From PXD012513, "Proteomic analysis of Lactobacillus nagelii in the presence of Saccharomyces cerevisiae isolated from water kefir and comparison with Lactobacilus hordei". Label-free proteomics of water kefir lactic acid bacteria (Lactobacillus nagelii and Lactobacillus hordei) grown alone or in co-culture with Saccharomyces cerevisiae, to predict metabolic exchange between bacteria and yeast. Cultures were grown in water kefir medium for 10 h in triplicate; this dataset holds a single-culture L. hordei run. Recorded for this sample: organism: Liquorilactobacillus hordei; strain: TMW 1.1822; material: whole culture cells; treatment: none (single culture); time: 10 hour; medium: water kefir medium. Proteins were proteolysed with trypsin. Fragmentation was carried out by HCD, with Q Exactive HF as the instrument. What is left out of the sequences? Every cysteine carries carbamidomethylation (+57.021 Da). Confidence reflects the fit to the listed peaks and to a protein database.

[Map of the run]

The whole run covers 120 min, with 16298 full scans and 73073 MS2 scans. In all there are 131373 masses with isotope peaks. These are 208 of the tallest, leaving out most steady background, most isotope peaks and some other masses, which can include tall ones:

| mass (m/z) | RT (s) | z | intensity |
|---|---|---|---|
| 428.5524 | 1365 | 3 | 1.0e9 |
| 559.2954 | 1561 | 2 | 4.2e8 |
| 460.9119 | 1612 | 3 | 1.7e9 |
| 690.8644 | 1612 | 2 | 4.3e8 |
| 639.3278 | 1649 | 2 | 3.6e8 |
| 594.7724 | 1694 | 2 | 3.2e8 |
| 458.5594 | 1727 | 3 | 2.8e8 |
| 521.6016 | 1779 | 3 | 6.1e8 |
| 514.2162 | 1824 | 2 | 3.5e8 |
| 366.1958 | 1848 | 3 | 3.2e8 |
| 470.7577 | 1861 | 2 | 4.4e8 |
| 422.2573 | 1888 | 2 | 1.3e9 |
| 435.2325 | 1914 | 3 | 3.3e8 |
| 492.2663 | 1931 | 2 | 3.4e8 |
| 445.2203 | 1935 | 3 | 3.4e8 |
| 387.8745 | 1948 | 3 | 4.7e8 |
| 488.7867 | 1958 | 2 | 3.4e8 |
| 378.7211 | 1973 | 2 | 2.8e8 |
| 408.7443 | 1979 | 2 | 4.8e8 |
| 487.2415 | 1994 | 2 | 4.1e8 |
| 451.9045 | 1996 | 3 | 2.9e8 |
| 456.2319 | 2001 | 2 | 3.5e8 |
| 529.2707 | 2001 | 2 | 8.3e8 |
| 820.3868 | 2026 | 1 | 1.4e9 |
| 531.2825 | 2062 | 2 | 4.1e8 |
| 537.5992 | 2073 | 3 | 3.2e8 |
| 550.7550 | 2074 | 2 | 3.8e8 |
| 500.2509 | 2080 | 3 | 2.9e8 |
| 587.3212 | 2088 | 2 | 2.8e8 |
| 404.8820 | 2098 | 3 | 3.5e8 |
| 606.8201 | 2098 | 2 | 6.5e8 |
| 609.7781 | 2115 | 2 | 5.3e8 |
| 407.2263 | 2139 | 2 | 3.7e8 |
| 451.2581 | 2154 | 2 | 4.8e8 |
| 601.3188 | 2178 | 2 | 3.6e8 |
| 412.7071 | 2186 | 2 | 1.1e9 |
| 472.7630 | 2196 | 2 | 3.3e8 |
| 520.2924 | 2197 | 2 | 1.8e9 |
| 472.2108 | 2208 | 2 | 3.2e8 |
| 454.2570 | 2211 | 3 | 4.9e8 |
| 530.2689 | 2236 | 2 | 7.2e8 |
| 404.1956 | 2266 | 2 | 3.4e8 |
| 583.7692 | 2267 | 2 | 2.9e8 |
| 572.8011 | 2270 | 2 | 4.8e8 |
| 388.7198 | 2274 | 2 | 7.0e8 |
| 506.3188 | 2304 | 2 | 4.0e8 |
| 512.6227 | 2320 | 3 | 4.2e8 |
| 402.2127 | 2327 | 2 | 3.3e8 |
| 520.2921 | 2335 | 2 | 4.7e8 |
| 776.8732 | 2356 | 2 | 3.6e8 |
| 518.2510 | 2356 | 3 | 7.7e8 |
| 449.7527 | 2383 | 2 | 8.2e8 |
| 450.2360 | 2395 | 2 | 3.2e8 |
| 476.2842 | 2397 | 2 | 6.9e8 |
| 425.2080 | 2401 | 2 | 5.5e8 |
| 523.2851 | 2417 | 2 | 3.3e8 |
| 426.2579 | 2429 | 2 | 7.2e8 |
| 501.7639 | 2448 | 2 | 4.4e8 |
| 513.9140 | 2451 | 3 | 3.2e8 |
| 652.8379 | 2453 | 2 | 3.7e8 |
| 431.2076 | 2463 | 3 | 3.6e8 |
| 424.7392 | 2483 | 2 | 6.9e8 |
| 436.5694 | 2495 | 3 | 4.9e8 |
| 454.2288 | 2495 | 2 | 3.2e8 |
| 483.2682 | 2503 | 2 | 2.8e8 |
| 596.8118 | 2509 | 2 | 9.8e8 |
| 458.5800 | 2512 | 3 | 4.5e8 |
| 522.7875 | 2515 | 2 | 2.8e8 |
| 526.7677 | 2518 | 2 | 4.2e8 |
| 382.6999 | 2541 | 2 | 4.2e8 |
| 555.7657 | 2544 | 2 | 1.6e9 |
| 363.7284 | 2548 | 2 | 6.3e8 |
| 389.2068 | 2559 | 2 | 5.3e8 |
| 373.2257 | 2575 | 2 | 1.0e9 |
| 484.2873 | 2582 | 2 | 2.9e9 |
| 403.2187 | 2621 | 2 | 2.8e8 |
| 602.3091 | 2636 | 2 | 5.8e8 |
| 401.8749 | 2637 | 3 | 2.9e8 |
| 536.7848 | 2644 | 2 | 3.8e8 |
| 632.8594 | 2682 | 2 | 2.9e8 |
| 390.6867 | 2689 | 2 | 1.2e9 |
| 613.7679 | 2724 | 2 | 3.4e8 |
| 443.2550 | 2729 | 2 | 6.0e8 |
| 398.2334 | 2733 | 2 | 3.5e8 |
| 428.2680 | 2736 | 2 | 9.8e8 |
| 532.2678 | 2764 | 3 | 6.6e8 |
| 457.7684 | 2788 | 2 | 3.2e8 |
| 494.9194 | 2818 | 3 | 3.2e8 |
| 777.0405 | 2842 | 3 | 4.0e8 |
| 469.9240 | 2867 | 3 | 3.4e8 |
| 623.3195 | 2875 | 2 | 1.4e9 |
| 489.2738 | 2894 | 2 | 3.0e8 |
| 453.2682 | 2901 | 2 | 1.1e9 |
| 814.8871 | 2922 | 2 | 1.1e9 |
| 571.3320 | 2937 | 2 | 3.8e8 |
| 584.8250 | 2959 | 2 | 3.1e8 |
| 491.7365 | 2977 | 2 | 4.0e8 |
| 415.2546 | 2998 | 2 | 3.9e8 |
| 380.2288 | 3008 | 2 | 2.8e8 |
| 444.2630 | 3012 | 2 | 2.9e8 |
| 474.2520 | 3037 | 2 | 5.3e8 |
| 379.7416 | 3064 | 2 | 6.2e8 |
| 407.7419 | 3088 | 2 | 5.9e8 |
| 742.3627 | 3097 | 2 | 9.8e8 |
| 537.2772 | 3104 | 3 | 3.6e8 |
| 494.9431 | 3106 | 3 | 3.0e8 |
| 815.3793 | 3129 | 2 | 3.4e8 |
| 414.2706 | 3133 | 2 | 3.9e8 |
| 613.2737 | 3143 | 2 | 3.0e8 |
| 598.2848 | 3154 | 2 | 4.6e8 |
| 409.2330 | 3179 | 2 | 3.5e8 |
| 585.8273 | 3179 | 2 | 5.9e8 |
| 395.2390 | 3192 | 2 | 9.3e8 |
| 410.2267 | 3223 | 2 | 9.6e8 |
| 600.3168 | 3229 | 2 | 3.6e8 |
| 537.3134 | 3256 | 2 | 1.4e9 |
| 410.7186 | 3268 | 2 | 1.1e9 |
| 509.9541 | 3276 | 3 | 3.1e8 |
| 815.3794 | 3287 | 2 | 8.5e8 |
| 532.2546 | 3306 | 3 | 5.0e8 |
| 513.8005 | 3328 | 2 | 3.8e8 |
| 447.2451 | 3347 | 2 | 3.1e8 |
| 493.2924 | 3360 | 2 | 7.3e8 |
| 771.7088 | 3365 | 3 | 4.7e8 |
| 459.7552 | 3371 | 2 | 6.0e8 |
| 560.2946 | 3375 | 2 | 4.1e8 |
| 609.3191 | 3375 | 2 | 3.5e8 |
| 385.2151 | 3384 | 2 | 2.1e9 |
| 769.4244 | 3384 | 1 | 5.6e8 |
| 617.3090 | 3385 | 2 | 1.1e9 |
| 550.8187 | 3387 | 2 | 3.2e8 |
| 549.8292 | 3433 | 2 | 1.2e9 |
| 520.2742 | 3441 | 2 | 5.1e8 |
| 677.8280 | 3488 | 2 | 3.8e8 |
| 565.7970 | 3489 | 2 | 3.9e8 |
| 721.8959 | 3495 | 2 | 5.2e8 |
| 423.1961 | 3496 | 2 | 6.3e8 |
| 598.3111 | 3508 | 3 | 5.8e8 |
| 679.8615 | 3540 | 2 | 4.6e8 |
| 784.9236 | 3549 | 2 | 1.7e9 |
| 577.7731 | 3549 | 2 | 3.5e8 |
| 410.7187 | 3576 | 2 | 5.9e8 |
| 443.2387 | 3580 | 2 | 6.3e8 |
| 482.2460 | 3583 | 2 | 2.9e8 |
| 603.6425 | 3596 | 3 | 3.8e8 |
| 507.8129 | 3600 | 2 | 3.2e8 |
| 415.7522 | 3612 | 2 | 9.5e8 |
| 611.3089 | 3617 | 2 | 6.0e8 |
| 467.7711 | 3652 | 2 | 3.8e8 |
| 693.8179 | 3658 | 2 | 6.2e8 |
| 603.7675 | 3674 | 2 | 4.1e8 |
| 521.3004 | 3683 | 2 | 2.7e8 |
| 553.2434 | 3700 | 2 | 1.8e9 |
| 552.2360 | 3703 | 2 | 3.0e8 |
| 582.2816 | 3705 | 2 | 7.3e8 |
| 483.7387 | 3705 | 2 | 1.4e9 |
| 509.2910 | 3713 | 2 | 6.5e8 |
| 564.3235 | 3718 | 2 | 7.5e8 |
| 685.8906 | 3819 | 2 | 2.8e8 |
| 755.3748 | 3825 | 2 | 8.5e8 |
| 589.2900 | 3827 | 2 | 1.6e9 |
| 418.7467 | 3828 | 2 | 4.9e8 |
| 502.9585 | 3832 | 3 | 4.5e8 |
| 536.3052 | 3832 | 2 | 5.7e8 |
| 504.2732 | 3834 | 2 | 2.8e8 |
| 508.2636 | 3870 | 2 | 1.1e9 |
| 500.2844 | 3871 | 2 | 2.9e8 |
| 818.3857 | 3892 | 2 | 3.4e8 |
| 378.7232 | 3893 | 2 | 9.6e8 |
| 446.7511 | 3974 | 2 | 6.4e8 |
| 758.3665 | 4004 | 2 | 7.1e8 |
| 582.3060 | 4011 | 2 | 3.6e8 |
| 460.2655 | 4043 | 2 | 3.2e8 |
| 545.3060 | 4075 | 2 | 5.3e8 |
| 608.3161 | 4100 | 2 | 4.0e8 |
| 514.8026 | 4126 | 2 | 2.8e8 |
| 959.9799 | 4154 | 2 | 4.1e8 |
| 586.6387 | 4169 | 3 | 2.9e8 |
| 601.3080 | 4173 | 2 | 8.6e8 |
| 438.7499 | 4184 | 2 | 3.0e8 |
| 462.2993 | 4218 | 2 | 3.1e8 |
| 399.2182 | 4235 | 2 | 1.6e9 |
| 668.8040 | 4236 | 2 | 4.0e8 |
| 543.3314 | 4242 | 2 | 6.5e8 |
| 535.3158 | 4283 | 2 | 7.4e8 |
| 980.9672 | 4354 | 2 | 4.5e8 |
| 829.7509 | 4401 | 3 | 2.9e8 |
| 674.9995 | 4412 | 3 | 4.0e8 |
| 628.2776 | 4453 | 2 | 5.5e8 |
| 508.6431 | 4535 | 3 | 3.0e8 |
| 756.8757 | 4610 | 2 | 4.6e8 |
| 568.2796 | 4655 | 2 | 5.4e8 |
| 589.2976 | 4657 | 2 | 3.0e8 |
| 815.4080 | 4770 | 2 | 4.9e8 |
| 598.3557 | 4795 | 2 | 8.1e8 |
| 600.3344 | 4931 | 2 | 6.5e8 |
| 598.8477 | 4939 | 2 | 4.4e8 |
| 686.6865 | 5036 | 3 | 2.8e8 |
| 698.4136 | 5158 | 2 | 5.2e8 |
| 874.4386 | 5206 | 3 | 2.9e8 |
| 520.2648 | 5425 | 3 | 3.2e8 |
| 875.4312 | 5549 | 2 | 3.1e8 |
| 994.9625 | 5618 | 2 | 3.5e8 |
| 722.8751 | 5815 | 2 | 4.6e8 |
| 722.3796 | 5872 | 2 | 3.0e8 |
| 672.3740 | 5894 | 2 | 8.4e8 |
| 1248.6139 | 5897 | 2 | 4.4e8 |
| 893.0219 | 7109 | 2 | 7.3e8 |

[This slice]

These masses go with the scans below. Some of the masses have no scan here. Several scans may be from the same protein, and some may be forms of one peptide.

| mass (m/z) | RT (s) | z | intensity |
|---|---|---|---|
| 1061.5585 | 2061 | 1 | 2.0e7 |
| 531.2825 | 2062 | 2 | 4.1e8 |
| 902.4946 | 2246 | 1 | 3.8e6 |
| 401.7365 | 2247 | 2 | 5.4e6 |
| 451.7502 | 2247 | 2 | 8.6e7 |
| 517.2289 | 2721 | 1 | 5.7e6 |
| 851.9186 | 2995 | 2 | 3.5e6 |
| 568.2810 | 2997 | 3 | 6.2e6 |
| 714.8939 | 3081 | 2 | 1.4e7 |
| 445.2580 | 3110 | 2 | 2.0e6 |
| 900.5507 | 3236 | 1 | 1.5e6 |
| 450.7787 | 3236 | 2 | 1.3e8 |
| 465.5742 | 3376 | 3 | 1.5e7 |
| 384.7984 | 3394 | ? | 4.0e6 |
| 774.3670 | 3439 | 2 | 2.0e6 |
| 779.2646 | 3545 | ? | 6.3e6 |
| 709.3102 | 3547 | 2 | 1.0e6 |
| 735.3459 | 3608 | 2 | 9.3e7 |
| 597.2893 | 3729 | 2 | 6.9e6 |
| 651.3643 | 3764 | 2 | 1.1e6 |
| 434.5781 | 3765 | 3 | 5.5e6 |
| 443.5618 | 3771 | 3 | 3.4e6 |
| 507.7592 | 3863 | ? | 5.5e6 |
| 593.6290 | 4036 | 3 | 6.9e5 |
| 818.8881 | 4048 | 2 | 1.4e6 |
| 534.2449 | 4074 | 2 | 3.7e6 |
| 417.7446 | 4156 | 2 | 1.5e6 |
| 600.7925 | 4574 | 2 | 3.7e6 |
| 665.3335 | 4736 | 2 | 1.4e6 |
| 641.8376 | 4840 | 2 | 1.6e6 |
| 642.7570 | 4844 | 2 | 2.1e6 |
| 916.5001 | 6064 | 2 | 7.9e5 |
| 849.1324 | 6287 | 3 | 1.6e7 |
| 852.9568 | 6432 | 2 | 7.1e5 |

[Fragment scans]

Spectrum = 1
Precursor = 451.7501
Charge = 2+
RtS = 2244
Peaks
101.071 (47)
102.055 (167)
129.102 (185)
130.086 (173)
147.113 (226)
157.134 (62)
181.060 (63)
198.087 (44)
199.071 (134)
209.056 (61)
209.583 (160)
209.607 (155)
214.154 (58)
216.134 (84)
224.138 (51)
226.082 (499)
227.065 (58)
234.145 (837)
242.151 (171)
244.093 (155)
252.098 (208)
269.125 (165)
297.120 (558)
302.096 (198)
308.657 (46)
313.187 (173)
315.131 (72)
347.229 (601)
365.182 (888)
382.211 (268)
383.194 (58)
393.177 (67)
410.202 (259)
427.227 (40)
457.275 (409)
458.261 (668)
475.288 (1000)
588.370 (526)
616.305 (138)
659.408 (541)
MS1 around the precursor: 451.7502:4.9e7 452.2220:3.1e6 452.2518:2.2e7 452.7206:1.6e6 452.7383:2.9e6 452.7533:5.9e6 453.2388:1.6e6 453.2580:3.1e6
Fragment ions: 147.113: y1 +K, 234.145: y2 +S, 347.229: y3 +I, 475.288: y4 +Q, 588.370: y5 +I, 659.408: y6 +A, 244.093: b2 +EN, 315.131: b3 +A, 129.102: y1-H2O, 130.086: y1-NH3, 216.134: y2-H2O, 457.275: y4-H2O, 458.261: y4-NH3, 226.082: b2-H2O, 227.065: b2-NH3, 297.120: b3-H2O, 410.202: b4-H2O, 102.055: a1, 214.154: IQ-CO internal, 242.151: IQ internal, 313.187: AIQ internal, 427.227: NAIQ internal, 101.071: immonium Q
Assignment: ENAIQISK [0.99]

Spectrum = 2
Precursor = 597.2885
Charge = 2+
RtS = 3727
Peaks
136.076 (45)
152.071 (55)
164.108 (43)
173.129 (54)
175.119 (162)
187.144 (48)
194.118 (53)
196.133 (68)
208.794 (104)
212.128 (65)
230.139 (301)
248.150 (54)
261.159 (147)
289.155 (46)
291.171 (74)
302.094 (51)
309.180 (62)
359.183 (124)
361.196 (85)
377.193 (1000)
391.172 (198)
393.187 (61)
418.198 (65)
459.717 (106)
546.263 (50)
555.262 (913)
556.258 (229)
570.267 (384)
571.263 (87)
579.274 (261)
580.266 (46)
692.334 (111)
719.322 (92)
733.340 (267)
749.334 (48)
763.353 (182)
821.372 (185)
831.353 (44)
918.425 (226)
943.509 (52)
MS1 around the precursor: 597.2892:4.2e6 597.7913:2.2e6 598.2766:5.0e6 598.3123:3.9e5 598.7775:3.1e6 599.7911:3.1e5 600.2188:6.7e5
Fragment ions: -
Assignment: unidentified

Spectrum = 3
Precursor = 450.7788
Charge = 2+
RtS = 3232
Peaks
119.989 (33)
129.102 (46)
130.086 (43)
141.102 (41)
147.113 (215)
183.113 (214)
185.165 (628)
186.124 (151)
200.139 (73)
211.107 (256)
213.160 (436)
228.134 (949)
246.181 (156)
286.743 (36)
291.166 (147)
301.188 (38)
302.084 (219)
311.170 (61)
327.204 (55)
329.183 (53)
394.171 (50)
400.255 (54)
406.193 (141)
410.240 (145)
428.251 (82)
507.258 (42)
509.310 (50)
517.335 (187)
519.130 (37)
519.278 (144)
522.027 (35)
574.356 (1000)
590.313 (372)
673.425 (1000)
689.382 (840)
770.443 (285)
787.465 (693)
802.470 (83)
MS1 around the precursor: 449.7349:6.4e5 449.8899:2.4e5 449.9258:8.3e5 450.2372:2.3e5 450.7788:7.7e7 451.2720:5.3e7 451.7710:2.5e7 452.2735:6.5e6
Fragment ions: 147.113: y1 +K, 246.181: y2 +V, 517.335: y5 +GTI, 574.356: y6 +G, 673.425: y7 +V, 787.465: y8 +N, 228.134: b2 +IN, 327.204: b3 +V, 129.102: y1-H2O, 130.086: y1-NH3, 770.443: y8-NH3, 211.107: b2-NH3, 200.139: a2, 329.183: GGTI internal
Assignment: INVGGTIVK [0.99]
Likely co-fragmented peptide: VLVAIDGSK (2+), giving 213.160: b2, 291.166: y3, 406.193: y4, 519.278: y5, 590.313: y6, 689.382: y7, 802.470: y8

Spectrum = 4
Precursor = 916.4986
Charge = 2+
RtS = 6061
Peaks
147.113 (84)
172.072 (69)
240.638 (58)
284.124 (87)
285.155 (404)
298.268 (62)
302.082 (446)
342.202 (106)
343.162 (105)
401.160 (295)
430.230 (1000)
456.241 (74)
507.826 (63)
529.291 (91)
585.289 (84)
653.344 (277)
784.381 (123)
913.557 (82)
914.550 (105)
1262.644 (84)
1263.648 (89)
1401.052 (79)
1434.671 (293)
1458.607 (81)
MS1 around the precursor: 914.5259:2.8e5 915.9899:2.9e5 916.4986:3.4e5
Fragment ions: 147.113: y1 +K, 430.230: y4 +PAD, 529.291: y5 +V, 1262.644: y11, 342.202: b3 +LLD, 284.124: PAD internal, 343.162: DAGV internal, 1263.648: y11 M+1
Assignment: LLDAGVELVTQYVPADK picked at isotope +1 [0.85]

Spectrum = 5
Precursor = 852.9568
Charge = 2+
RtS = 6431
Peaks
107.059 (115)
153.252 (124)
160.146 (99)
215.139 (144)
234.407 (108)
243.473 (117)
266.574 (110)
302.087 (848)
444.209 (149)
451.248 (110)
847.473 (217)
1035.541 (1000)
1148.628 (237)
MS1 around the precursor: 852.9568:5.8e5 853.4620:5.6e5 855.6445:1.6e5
Fragment ions: 847.473: y7, 1035.541: y9 +GM, 1148.628: y10 +L, 444.209: b4
Assignment: LSENLLGMGVIQQFR [0.90]

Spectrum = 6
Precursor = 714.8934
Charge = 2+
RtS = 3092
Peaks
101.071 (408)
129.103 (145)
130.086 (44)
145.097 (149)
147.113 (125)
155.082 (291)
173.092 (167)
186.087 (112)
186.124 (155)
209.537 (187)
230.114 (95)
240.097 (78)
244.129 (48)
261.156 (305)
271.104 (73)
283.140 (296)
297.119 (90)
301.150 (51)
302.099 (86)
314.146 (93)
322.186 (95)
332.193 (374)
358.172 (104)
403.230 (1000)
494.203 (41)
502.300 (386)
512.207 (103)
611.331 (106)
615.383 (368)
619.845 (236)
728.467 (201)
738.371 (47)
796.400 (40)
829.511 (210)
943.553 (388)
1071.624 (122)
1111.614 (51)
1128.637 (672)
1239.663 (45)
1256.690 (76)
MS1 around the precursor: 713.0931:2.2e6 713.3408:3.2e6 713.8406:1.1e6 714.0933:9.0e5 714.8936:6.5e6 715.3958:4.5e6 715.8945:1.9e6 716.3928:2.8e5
Fragment ions: 147.113: y1 +K, 261.156: y2 +N, 332.193: y3 +A, 403.230: y4 +A, 502.300: y5 +V, 615.383: y6 +L, 728.467: y7 +L, 829.511: y8 +T, 943.553: y9 +N, 1071.624: y10 +Q, 1128.637: y11 +G, 1256.690: y12 +Q, 173.092: b2 +AT, 301.150: b3 +Q, 358.172: b4 +G, 129.103: y1-H2O, 130.086: y1-NH3, 244.129: y2-NH3, 1111.614: y11-NH3, 1239.663: y12-NH3, 619.845: y12-H2O++, 155.082: b2-H2O, 283.140: b3-H2O, 796.400: b8-H2O, 145.097: a2, 186.087: QG internal, 230.114: TQ internal, 314.146: QGQ internal, 101.071: immonium Q
Assignment: ATQGQNTLLVAANK [0.99]

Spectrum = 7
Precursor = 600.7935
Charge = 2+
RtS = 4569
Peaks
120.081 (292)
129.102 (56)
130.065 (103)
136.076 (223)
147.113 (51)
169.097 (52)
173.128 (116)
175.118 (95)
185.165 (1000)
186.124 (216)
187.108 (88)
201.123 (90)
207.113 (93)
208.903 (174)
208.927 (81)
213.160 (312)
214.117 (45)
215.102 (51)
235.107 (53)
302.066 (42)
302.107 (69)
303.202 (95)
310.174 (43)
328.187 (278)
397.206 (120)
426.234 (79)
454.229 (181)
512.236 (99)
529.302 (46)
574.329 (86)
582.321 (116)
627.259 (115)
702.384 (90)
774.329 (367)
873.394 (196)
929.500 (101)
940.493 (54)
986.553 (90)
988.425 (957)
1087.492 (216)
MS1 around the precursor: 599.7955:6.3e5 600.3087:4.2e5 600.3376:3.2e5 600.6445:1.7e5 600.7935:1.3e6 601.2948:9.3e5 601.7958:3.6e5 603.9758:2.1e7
Fragment ions: 147.113: y1 +K, 310.174: y2 +Y, 397.206: y3 +S, 512.236: y4 +D, 627.259: y5 +D, 774.329: y6 +F, 873.394: y7 +V, 988.425: y8 +D, 1087.492: y9 +V, 213.160: b2 +IV, 328.187: b3 +D, 574.329: b5 +VF, 129.102: y1-H2O, 185.165: a2, 187.108: VD-CO internal, 215.102: VD internal, 120.081: immonium F, 136.076: immonium Y
Assignment: IVDVFDDSYK [0.99]

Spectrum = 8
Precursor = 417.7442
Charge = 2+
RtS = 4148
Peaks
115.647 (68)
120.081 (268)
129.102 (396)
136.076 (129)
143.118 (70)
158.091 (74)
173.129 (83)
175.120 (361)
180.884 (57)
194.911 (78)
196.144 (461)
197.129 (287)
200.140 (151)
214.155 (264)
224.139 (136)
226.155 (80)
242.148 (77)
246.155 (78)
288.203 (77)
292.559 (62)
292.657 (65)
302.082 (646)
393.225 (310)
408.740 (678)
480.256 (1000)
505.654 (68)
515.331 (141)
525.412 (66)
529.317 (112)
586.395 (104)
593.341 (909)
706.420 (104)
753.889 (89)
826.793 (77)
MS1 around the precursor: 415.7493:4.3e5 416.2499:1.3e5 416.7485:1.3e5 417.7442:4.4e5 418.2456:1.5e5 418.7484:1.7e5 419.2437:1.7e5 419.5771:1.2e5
Fragment ions: 175.120: y1 +R, 246.155: y2 +A, 393.225: y3 +F, 480.256: y4 +S, 593.341: y5 +L, 706.420: y6 +L, 242.148: b2 +QL, 158.091: y1-NH3, 224.139: b2-H2O, 214.155: a2, 408.740: prec-H2O++, 120.081: immonium F
Assignment: QLLSFAR [0.98]

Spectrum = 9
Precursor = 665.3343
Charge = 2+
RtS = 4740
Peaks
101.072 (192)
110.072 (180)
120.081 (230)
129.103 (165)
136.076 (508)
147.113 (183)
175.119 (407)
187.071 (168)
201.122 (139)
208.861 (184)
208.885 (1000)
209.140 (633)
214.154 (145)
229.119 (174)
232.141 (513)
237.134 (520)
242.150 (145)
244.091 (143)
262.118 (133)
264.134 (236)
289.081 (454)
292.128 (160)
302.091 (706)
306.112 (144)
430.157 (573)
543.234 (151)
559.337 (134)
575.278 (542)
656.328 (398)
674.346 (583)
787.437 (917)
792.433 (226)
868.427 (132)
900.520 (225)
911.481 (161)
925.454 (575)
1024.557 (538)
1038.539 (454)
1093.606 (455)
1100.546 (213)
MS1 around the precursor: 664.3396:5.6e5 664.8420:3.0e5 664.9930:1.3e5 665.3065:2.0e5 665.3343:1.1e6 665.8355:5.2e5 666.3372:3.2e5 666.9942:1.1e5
Fragment ions: 175.119: y1 +R, 232.141: y2 +G, 575.278: y5 +LDD, 674.346: y6 +V, 787.437: y7 +L, 900.520: y8 +I, 187.071: b2 +DA, 430.157: b4 +DQ, 543.234: b5 +I, 656.328: b6 +L, 101.072: immonium Q
Assignment: DADQILVLDDGR [0.99]

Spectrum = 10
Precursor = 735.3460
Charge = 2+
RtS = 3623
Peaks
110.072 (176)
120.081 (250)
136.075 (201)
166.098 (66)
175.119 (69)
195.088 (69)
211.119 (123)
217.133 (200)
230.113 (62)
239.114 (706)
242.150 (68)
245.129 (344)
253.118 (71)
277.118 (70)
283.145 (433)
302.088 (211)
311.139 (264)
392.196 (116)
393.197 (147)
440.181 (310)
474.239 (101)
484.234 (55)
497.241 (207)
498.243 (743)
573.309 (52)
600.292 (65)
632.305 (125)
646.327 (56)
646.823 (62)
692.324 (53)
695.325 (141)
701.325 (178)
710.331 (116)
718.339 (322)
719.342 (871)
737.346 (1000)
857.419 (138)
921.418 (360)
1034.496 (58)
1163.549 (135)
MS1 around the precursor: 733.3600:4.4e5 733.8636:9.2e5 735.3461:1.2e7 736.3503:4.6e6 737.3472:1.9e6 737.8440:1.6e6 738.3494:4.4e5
Fragment ions: -
Assignment: no reliable match

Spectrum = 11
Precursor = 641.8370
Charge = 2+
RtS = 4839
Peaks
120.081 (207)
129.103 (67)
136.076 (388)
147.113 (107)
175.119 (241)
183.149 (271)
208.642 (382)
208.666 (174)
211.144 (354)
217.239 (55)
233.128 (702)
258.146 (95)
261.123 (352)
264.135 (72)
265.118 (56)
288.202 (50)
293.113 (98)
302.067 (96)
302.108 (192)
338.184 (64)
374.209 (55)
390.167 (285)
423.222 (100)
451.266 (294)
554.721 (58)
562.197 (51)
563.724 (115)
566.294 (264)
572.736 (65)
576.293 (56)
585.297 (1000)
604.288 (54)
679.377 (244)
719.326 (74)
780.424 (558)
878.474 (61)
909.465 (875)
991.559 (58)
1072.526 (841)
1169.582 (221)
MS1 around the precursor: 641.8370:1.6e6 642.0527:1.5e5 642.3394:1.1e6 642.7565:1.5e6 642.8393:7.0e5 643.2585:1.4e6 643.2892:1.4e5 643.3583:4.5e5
Fragment ions: 175.119: y1 +R, 338.184: y2 +Y, 451.266: y3 +L, 566.294: y4 +D, 679.377: y5 +I, 780.424: y6 +T, 909.465: y7 +E, 1072.526: y8 +Y, 1169.582: y9 +P, 585.297: y9++, 211.144: b2 +IP, 374.209: b3 +Y, 576.293: y9-H2O++, 183.149: a2, 233.128: PY-CO internal, 261.123: PY internal, 265.118: YE-CO internal, 293.113: YE internal, 390.167: PYE internal, 719.326: PYETID internal, 136.076: immonium Y
Assignment: IPYETIDLYR [0.99]

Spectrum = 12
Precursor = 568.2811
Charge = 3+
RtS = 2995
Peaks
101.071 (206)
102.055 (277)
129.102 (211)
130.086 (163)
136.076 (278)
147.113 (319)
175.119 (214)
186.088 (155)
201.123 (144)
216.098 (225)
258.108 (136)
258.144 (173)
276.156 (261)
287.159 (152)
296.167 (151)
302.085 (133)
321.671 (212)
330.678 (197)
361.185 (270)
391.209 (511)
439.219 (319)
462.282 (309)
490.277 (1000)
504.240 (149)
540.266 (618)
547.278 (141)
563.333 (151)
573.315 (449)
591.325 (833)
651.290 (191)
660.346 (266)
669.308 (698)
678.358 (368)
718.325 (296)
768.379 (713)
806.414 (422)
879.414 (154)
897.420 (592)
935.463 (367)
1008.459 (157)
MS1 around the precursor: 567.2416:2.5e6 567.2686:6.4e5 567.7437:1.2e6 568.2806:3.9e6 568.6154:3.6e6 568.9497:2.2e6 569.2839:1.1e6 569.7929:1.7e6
Fragment ions: 147.113: y1 +K, 276.156: y2 +E, 439.219: y3 +Y, 540.266: y4 +T, 669.308: y5 +E, 768.379: y6 +V, 897.420: y7 +E, 391.209: b3 +RAY, 490.277: b4 +V, 591.325: b5 +T, 296.167: b5++, 678.358: b6 +S, 806.414: b7 +Q, 935.463: b8 +E, 129.102: y1-H2O, 130.086: y1-NH3, 258.144: y2-H2O, 879.414: y7-H2O, 1008.459: y8-NH3, 504.240: y8-H2O++, 573.315: b5-H2O, 287.159: b5-H2O++, 660.346: b6-H2O, 330.678: b6-H2O++, 462.282: a4, 563.333: a5, 201.123: VT internal, 216.098: SQ internal, 258.108: QE internal, 101.071: immonium Q, 102.055: immonium E, 136.076: immonium Y
Assignment: RAYVTSQEVETYEK [0.99]

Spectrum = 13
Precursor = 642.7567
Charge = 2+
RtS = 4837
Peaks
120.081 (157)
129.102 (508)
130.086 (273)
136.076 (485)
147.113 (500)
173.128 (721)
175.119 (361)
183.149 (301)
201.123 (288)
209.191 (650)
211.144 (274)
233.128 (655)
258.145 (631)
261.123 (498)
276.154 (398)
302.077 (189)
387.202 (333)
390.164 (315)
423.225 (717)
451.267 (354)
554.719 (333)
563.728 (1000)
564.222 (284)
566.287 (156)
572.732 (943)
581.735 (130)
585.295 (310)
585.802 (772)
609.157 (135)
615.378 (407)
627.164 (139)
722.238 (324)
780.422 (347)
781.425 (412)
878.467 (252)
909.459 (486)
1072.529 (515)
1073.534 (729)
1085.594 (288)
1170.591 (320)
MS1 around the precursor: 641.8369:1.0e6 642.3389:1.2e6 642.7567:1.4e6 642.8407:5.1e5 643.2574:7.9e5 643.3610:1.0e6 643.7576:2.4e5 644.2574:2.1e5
Fragment ions: -
Assignment: no reliable match

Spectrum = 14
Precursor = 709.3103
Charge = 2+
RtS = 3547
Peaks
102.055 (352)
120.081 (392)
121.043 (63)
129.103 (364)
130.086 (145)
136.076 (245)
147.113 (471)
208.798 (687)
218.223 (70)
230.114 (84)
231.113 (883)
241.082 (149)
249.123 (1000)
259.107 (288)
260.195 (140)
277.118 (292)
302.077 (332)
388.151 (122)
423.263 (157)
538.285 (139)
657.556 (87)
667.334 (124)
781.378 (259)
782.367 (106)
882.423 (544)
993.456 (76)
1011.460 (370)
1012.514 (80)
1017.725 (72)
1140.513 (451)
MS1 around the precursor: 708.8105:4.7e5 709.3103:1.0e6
Fragment ions: 147.113: y1 +K, 260.195: y2 +L, 423.263: y3 +Y, 538.285: y4 +D, 667.334: y5 +E, 781.378: y6 +N, 882.423: y7 +T, 1011.460: y8 +E, 1140.513: y9 +E, 277.118: b2 +EF, 129.103: y1-H2O, 130.086: y1-NH3, 993.456: y8-H2O, 259.107: b2-H2O, 388.151: b3-H2O, 102.055: a1, 249.123: a2, 120.081: immonium F, 136.076: immonium Y
Assignment: EFEETNEDYLK picked at isotope +1 [0.99]

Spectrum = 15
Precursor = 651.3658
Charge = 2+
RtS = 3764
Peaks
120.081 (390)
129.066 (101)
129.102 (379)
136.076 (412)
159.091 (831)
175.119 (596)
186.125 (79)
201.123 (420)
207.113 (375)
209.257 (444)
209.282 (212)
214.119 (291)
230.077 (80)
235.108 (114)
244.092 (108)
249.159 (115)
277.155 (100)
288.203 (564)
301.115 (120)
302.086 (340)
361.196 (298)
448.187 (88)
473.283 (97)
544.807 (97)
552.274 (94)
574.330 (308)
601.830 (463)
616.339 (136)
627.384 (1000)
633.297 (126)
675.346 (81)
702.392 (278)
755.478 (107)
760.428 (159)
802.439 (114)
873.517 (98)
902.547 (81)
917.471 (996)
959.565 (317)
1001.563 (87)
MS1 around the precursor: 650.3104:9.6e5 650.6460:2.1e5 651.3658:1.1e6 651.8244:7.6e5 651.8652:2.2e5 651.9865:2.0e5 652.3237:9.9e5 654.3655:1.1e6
Fragment ions: 175.119: y1 +R, 288.203: y2 +L, 627.384: y5 +PIE, 755.478: y6 +K, 902.547: y7 +F, 959.565: y8 +G, 544.807: y9++ +E, 601.830: y10++ +N, 214.119: b2 +VN, 675.346: b6, 186.125: a2, 301.115: NEG internal, 120.081: immonium F
Assignment: VNEGFKPIELR [0.99]

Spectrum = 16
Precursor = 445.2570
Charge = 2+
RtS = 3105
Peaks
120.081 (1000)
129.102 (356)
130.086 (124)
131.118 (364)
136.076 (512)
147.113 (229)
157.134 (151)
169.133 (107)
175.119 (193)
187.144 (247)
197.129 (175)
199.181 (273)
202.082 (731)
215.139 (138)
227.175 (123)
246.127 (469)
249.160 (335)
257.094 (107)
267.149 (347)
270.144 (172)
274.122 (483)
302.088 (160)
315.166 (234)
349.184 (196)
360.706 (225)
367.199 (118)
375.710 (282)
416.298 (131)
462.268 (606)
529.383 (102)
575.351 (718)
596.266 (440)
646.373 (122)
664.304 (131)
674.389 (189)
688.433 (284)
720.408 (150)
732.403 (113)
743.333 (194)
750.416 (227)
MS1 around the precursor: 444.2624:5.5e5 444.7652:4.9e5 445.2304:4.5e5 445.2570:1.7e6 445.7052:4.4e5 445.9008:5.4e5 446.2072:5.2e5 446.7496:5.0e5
Fragment ions: 175.119: y1 +R, 349.184: y3 +SS, 462.268: y4 +L, 575.351: y5 +L, 688.433: y6 +I, 202.082: b2 +SN, 315.166: b3 +I
Assignment: SNILLSSR [0.85]

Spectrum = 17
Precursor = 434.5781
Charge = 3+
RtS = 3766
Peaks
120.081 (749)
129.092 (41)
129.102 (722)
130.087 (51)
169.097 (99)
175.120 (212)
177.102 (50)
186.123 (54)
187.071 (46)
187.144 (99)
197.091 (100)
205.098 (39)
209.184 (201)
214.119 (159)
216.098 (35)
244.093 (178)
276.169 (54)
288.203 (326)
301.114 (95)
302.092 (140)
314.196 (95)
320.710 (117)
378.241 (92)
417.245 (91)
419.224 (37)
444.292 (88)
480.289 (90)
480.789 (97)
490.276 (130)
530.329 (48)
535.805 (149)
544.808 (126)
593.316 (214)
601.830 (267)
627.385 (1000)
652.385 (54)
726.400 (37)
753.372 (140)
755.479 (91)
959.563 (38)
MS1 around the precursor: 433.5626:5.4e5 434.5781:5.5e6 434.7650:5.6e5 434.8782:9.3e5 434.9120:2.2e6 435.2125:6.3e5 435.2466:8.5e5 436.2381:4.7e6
Same neutral mass as scan 15, in a different charge state and at about the same time. The peaks in common include scan 15's b2, y1, y2, y5, y6, y8, y9++ and y10++.
Fragment ions: 175.120: y1 +R, 288.203: y2 +L, 417.245: y3 +E, 530.329: y4 +I, 627.385: y5 +P, 314.196: y5++, 755.479: y6 +K, 378.241: y6++, 959.563: y8 +GF, 480.289: y8++, 544.808: y9++ +E, 601.830: y10++ +N, 214.119: b2 +VN, 535.805: y9-H2O++, 593.316: y10-NH3++, 197.091: b2-NH3, 186.123: a2, 177.102: GF-CO internal, 187.071: EG internal, 205.098: GF internal, 216.098: NE-CO internal, 244.093: NE internal, 276.169: FK internal, 301.114: NEG internal, 120.081: immonium F, 480.789: y8++ M+1
Assignment: VNEGFKPIELR [0.99]

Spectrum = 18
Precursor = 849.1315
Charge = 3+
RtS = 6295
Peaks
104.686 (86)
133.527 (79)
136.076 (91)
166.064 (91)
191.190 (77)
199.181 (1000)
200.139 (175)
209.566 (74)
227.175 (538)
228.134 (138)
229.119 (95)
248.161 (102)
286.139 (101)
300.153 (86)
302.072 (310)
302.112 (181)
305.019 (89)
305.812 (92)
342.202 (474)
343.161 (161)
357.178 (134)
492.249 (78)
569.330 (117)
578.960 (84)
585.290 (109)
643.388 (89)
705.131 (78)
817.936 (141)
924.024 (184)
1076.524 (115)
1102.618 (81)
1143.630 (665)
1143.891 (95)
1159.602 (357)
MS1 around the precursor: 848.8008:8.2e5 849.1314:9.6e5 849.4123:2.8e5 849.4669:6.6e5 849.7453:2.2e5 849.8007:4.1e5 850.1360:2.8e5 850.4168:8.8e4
Fragment ions: 248.161: y2 +TK, 1143.630: y10, 817.936: y14++, 1159.602: y21++, 227.175: b2 +LL, 342.202: b3 +D, 569.330: b6 +AGV, 199.181: a2, 228.134: AGV internal, 229.119: LD internal, 286.139: GVE internal, 343.161: DAGV internal, 357.178: LDAG internal, 492.249: VTQY internal, 136.076: immonium Y
Assignment: LLDAGVELVTQYVPADKEIELTK picked at isotope +1 [0.90]

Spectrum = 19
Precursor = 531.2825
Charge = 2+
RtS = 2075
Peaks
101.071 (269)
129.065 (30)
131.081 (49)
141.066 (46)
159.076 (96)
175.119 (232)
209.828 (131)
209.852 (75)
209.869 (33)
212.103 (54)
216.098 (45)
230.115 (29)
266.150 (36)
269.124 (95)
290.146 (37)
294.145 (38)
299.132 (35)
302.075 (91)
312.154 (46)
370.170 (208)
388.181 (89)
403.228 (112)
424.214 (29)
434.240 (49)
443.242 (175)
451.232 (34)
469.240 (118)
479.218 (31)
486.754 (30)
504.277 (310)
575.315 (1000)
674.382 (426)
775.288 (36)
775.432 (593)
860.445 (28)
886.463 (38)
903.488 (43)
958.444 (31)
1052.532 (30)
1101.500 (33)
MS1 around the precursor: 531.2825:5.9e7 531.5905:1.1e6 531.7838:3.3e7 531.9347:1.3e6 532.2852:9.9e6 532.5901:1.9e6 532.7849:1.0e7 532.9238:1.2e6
Fragment ions: 175.119: y1 +R, 403.228: y3 +DL, 575.315: y5 +TA, 674.382: y6 +V, 388.181: b4, 370.170: b4-H2O, 469.240: b5-H2O, 216.098: QS internal, 101.071: immonium Q
Assignment: TAQSVTADLR [0.85]

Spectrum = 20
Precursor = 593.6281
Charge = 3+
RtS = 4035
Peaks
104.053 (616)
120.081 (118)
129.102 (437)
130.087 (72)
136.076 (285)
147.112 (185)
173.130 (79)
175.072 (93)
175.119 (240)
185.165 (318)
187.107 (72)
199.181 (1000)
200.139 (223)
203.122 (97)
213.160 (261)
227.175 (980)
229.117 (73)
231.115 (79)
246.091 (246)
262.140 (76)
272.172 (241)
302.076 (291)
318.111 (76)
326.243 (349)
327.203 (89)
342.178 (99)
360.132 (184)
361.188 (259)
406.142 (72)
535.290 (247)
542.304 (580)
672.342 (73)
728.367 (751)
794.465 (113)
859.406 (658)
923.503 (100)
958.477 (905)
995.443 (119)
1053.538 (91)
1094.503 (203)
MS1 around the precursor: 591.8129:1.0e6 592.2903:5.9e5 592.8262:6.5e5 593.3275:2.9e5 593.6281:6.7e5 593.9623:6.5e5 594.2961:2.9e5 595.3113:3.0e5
Fragment ions: 147.112: y1 +K, 535.290: y4 +PYQ, 672.342: y5 +H, 995.443: y7 +YC, 1094.503: y8 +V, 246.091: b2 +MN, 360.132: b3 +N, 129.102: y1-H2O, 130.087: y1-NH3, 327.203: NIV internal, 342.178: NNI internal, 104.053: immonium M, 136.076: immonium Y
Assignment: MNNIVIVYCHPYQK [0.99]
Likely co-fragmented peptide: IIVMGEPVGNR (2+), giving 175.119: y1, 227.175: b2, 326.243: b3, 542.304: y5, 728.367: y7, 859.406: y8, 958.477: y9

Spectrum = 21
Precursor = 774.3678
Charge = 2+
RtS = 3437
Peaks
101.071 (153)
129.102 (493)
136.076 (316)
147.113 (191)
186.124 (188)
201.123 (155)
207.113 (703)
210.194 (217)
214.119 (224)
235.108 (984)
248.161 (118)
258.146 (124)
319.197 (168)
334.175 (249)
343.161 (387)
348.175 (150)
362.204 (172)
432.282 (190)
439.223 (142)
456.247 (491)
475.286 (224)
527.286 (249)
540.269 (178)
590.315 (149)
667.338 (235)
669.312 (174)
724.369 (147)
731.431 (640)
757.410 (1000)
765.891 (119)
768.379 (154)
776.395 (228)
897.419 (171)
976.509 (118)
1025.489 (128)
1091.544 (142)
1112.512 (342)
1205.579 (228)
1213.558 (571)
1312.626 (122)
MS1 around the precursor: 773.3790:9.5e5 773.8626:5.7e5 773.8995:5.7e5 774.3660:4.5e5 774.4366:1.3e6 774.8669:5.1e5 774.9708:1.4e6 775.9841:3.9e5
Fragment ions: 147.113: y1 +K, 439.223: y3 +YE, 540.269: y4 +T, 669.312: y5 +E, 768.379: y6 +V, 897.419: y7 +E, 1025.489: y8 +Q, 1112.512: y9 +S, 1213.558: y10 +T, 1312.626: y11 +V, 235.108: b2 +AY, 334.175: b3 +V, 129.102: y1-H2O, 258.146: y2-H2O, 207.113: a2, 201.123: VT internal, 101.071: immonium Q, 136.076: immonium Y
Assignment: AYVTSQEVETYEK picked at isotope +1 [0.99]

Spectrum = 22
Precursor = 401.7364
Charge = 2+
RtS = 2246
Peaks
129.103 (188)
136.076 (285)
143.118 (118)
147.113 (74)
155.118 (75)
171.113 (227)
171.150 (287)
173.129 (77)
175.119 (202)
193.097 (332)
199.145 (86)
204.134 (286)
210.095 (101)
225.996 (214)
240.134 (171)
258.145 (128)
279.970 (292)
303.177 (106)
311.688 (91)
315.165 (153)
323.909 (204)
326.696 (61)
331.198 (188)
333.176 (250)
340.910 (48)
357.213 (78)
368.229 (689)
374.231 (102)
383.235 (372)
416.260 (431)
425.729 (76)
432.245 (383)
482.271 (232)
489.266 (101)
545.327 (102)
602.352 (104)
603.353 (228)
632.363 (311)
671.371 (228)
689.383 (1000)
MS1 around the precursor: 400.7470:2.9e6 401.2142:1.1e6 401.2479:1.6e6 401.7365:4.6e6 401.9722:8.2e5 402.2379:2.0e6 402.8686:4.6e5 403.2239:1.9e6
Fragment ions: 147.113: y1 +K, 204.134: y2 +G, 333.176: y3 +E, 432.245: y4 +V, 545.327: y5 +I, 632.363: y6 +S, 689.383: y7 +G, 171.113: b2 +IG, 258.145: b3 +S, 129.103: y1-H2O, 315.165: y3-H2O, 671.371: y7-H2O, 240.134: b3-H2O, 143.118: a2, 357.213: GSIV internal
Assignment: IGSIVEGK [0.99]

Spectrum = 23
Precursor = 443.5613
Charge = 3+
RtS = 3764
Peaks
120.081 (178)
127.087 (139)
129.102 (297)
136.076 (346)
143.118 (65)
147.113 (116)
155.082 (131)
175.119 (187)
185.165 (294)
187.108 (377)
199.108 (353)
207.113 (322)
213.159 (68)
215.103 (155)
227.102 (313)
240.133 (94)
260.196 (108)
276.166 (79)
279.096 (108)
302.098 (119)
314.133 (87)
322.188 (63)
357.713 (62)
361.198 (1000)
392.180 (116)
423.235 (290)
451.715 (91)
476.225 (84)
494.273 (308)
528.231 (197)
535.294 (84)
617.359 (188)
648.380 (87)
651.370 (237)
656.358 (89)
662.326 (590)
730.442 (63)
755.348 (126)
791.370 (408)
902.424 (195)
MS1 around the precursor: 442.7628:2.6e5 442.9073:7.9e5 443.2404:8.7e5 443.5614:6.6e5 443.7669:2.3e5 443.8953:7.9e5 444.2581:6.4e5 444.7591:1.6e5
Relative to scan 7, this peptide measures about 128.09 Da heavier. Recurring here: that scan's b2 and y1. Shifted by that mass: scan 7's y5 to 755.348 (y6 here), y6 to 902.424 (y7 here).
Fragment ions: 147.113: y1 +K, 755.348: y6, 902.424: y7 +F, 451.715: y7++, 213.159: b2 +IV, 129.102: y1-H2O, 185.165: a2, 120.081: immonium F, 136.076: immonium Y
Assignment: IVDVFDDSYKK [0.70]

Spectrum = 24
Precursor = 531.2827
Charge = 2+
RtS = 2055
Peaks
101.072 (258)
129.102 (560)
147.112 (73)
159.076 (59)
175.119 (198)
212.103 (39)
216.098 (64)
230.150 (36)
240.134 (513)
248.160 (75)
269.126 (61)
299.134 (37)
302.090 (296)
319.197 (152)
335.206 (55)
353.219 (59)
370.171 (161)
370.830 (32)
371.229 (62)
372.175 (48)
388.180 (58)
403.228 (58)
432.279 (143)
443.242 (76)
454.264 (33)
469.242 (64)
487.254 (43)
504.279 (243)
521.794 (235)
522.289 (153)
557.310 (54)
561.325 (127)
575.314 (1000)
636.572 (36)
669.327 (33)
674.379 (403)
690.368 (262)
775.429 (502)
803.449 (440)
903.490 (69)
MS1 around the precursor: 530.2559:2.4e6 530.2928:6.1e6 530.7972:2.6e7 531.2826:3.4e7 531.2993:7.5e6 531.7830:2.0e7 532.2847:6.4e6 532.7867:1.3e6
Same precursor as scan 19 and at about the same time. The peaks in common include scan 19's b4, y1, y3, y5 and y6.
Fragment ions: 175.119: y1 +R, 403.228: y3 +DL, 575.314: y5 +TA, 674.379: y6 +V, 388.180: b4, 487.254: b5 +V, 557.310: y5-H2O, 370.171: b4-H2O, 469.242: b5-H2O, 101.072: immonium Q
Assignment: TAQSVTADLR [0.90]
Likely co-fragmented peptide: EKIEEIATK (2+), giving 147.112: y1, 248.160: y2, 319.197: y3, 371.229: b3, 432.279: y4, 561.325: y5, 690.368: y6, 803.449: y7

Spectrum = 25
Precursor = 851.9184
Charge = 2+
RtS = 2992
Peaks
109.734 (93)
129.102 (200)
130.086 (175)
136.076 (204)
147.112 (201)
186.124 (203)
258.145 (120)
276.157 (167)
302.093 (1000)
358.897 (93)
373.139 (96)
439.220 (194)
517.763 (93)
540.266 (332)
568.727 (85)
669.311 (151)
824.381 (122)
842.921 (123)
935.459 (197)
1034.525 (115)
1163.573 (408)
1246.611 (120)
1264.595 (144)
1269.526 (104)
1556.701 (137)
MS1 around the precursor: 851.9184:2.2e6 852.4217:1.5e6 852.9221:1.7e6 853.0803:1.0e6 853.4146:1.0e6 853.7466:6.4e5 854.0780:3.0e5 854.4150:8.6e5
Same neutral mass as scan 12, in a different charge state and at about the same time. Recurring here: that scan's b8, y1, y2, y3, y4 and y5.
Fragment ions: 147.112: y1 +K, 276.157: y2 +E, 439.220: y3 +Y, 540.266: y4 +T, 669.311: y5 +E, 935.459: b8, 1034.525: b9 +V, 517.763: b9++, 1163.573: b10 +E, 1264.595: b11 +T, 1556.701: b13 +YE, 129.102: y1-H2O, 130.086: y1-NH3, 258.145: y2-H2O, 1246.611: b11-H2O, 842.921: prec-H2O++, 136.076: immonium Y
Assignment: RAYVTSQEVETYEK [0.90]

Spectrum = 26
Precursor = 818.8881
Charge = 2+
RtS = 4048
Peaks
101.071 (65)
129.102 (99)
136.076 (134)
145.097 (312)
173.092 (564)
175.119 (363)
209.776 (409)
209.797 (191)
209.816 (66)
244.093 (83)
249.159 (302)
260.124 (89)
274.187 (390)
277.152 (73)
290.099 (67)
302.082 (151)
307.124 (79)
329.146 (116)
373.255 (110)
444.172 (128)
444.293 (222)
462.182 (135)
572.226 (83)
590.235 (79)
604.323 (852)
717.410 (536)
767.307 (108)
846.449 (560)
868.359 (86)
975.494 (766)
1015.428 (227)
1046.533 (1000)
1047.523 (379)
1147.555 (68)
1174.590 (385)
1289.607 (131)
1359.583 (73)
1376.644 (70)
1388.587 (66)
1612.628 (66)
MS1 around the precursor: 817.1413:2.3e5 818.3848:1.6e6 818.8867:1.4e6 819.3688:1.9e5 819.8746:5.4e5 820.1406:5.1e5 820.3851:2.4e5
Fragment ions: -
Assignment: no confident match
Several fragments fit a peptide of similar m/z: TASSDQAEEICAVVR (2+), giving 173.092: b2, 175.119: y1, 260.124: b3, 274.187: y2, 373.255: y3, 444.293: y4, 462.182: b5, 604.323: y5, 717.410: y6, 846.449: y7, 975.494: y8, 1046.533: y9, 1174.590: y10, 1289.607: y11, 1376.644: y12

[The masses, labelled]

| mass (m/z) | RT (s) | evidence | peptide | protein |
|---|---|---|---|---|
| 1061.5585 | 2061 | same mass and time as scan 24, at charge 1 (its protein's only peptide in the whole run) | TAQSVTADLR | Multidrug ABC transporter ATP-binding protein (A0A3Q8CBY5) (rests on one peptide) |
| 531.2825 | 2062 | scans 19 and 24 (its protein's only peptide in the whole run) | TAQSVTADLR | Multidrug ABC transporter ATP-binding protein (A0A3Q8CBY5) (rests on one peptide) |
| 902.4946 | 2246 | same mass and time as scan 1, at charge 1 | ENAIQISK | PTS sorbose transporter subunit IIB (A0A3S6QSG2) |
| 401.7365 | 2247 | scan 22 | IGSIVEGK | General stress protein (A0A3Q8CDS3) |
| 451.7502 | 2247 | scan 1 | ENAIQISK | PTS sorbose transporter subunit IIB (A0A3S6QSG2) |
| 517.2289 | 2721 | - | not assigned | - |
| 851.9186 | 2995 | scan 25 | RAYVTSQEVETYEK | PTS sorbose transporter subunit IIB (A0A3S6QSG2) |
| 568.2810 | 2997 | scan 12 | RAYVTSQEVETYEK | PTS sorbose transporter subunit IIB (A0A3S6QSG2) |
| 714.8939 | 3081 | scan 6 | ATQGQNTLLVAANK | Transcriptional repressor (A0A3Q8CLA9) |
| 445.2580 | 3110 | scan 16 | SNILLSSR | - |
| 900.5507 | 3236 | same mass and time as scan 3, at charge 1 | INVGGTIVK | PTS sorbose transporter subunit IIB (A0A3S6QSG2) |
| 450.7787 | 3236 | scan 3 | INVGGTIVK | PTS sorbose transporter subunit IIB (A0A3S6QSG2) |
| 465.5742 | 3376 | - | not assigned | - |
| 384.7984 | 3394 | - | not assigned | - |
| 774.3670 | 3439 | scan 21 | AYVTSQEVETYEK picked at isotope +1 | PTS sorbose transporter subunit IIB (A0A3S6QSG2) |
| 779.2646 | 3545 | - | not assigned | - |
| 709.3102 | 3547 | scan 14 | EFEETNEDYLK picked at isotope +1 | Multidrug ABC transporter ATP-binding protein (A0A3Q8C9Y8) |
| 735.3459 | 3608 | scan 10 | not assigned | - |
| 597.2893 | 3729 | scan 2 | not assigned | - |
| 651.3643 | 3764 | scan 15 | VNEGFKPIELR | General stress protein (A0A3Q8CDS3) |
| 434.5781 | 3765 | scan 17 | VNEGFKPIELR | General stress protein (A0A3Q8CDS3) |
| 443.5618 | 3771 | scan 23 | IVDVFDDSYKK (uncertain) | Transcriptional repressor (A0A3Q8CLA9), if the peptide is right |
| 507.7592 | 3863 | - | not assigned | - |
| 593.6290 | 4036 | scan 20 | MNNIVIVYCHPYQK | NAD(P)H dehydrogenase (A0A3Q8CZD0) |
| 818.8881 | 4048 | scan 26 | not assigned | - |
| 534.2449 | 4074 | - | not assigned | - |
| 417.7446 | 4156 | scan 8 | QLLSFAR | Multidrug ABC transporter ATP-binding protein (A0A3Q8C9Y8) |
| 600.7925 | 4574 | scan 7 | IVDVFDDSYK | Transcriptional repressor (A0A3Q8CLA9) |
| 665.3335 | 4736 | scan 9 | DADQILVLDDGR | Multidrug ABC transporter ATP-binding protein (A0A3Q8C9Y8) |
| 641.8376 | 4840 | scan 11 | IPYETIDLYR | NAD(P)H dehydrogenase (A0A3Q8CZD0) |
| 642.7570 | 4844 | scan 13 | not assigned | - |
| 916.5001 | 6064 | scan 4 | LLDAGVELVTQYVPADK picked at isotope +1 | PTS sorbose transporter subunit IIB (A0A3S6QSG2) |
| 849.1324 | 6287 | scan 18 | LLDAGVELVTQYVPADKEIELTK picked at isotope +1 | PTS sorbose transporter subunit IIB (A0A3S6QSG2) |
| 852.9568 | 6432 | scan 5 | LSENLLGMGVIQQFR | Multidrug ABC transporter ATP-binding protein (A0A3Q8C9Y8) |

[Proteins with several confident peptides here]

- Scans 1, 3, 4, 12, 18, 21 and 25: 6 peptides of PTS sorbose transporter subunit IIB (BSQ49_12470, A0A3S6QSG2, Liquorilactobacillus hordei). These scans cover residues 102-155 of its 163 residues.
- Scans 5, 8, 9 and 14: 4 peptides of Multidrug ABC transporter ATP-binding protein (BSQ49_08975, A0A3Q8C9Y8, Liquorilactobacillus hordei). These scans cover residues 215-229, 237-247, 496-502 and 553-564 of its 596 residues.
- Scans 6 and 7: 2 peptides of Transcriptional repressor (BSQ49_02275, A0A3Q8CLA9, Liquorilactobacillus hordei). These scans cover residues 2-15 and 106-115 of its 154 residues. Scan 23 may belong here too.
- Scans 11 and 20: 2 peptides of NAD(P)H dehydrogenase (BSQ49_11530, A0A3Q8CZD0, Liquorilactobacillus hordei). These scans cover residues 1-14 and 33-42 of its 196 residues.
- Scans 15, 17 and 22: 2 peptides of General stress protein (BSQ49_08175, A0A3Q8CDS3, Liquorilactobacillus hordei). These scans cover residues 5-12 and 102-112 of its 131 residues.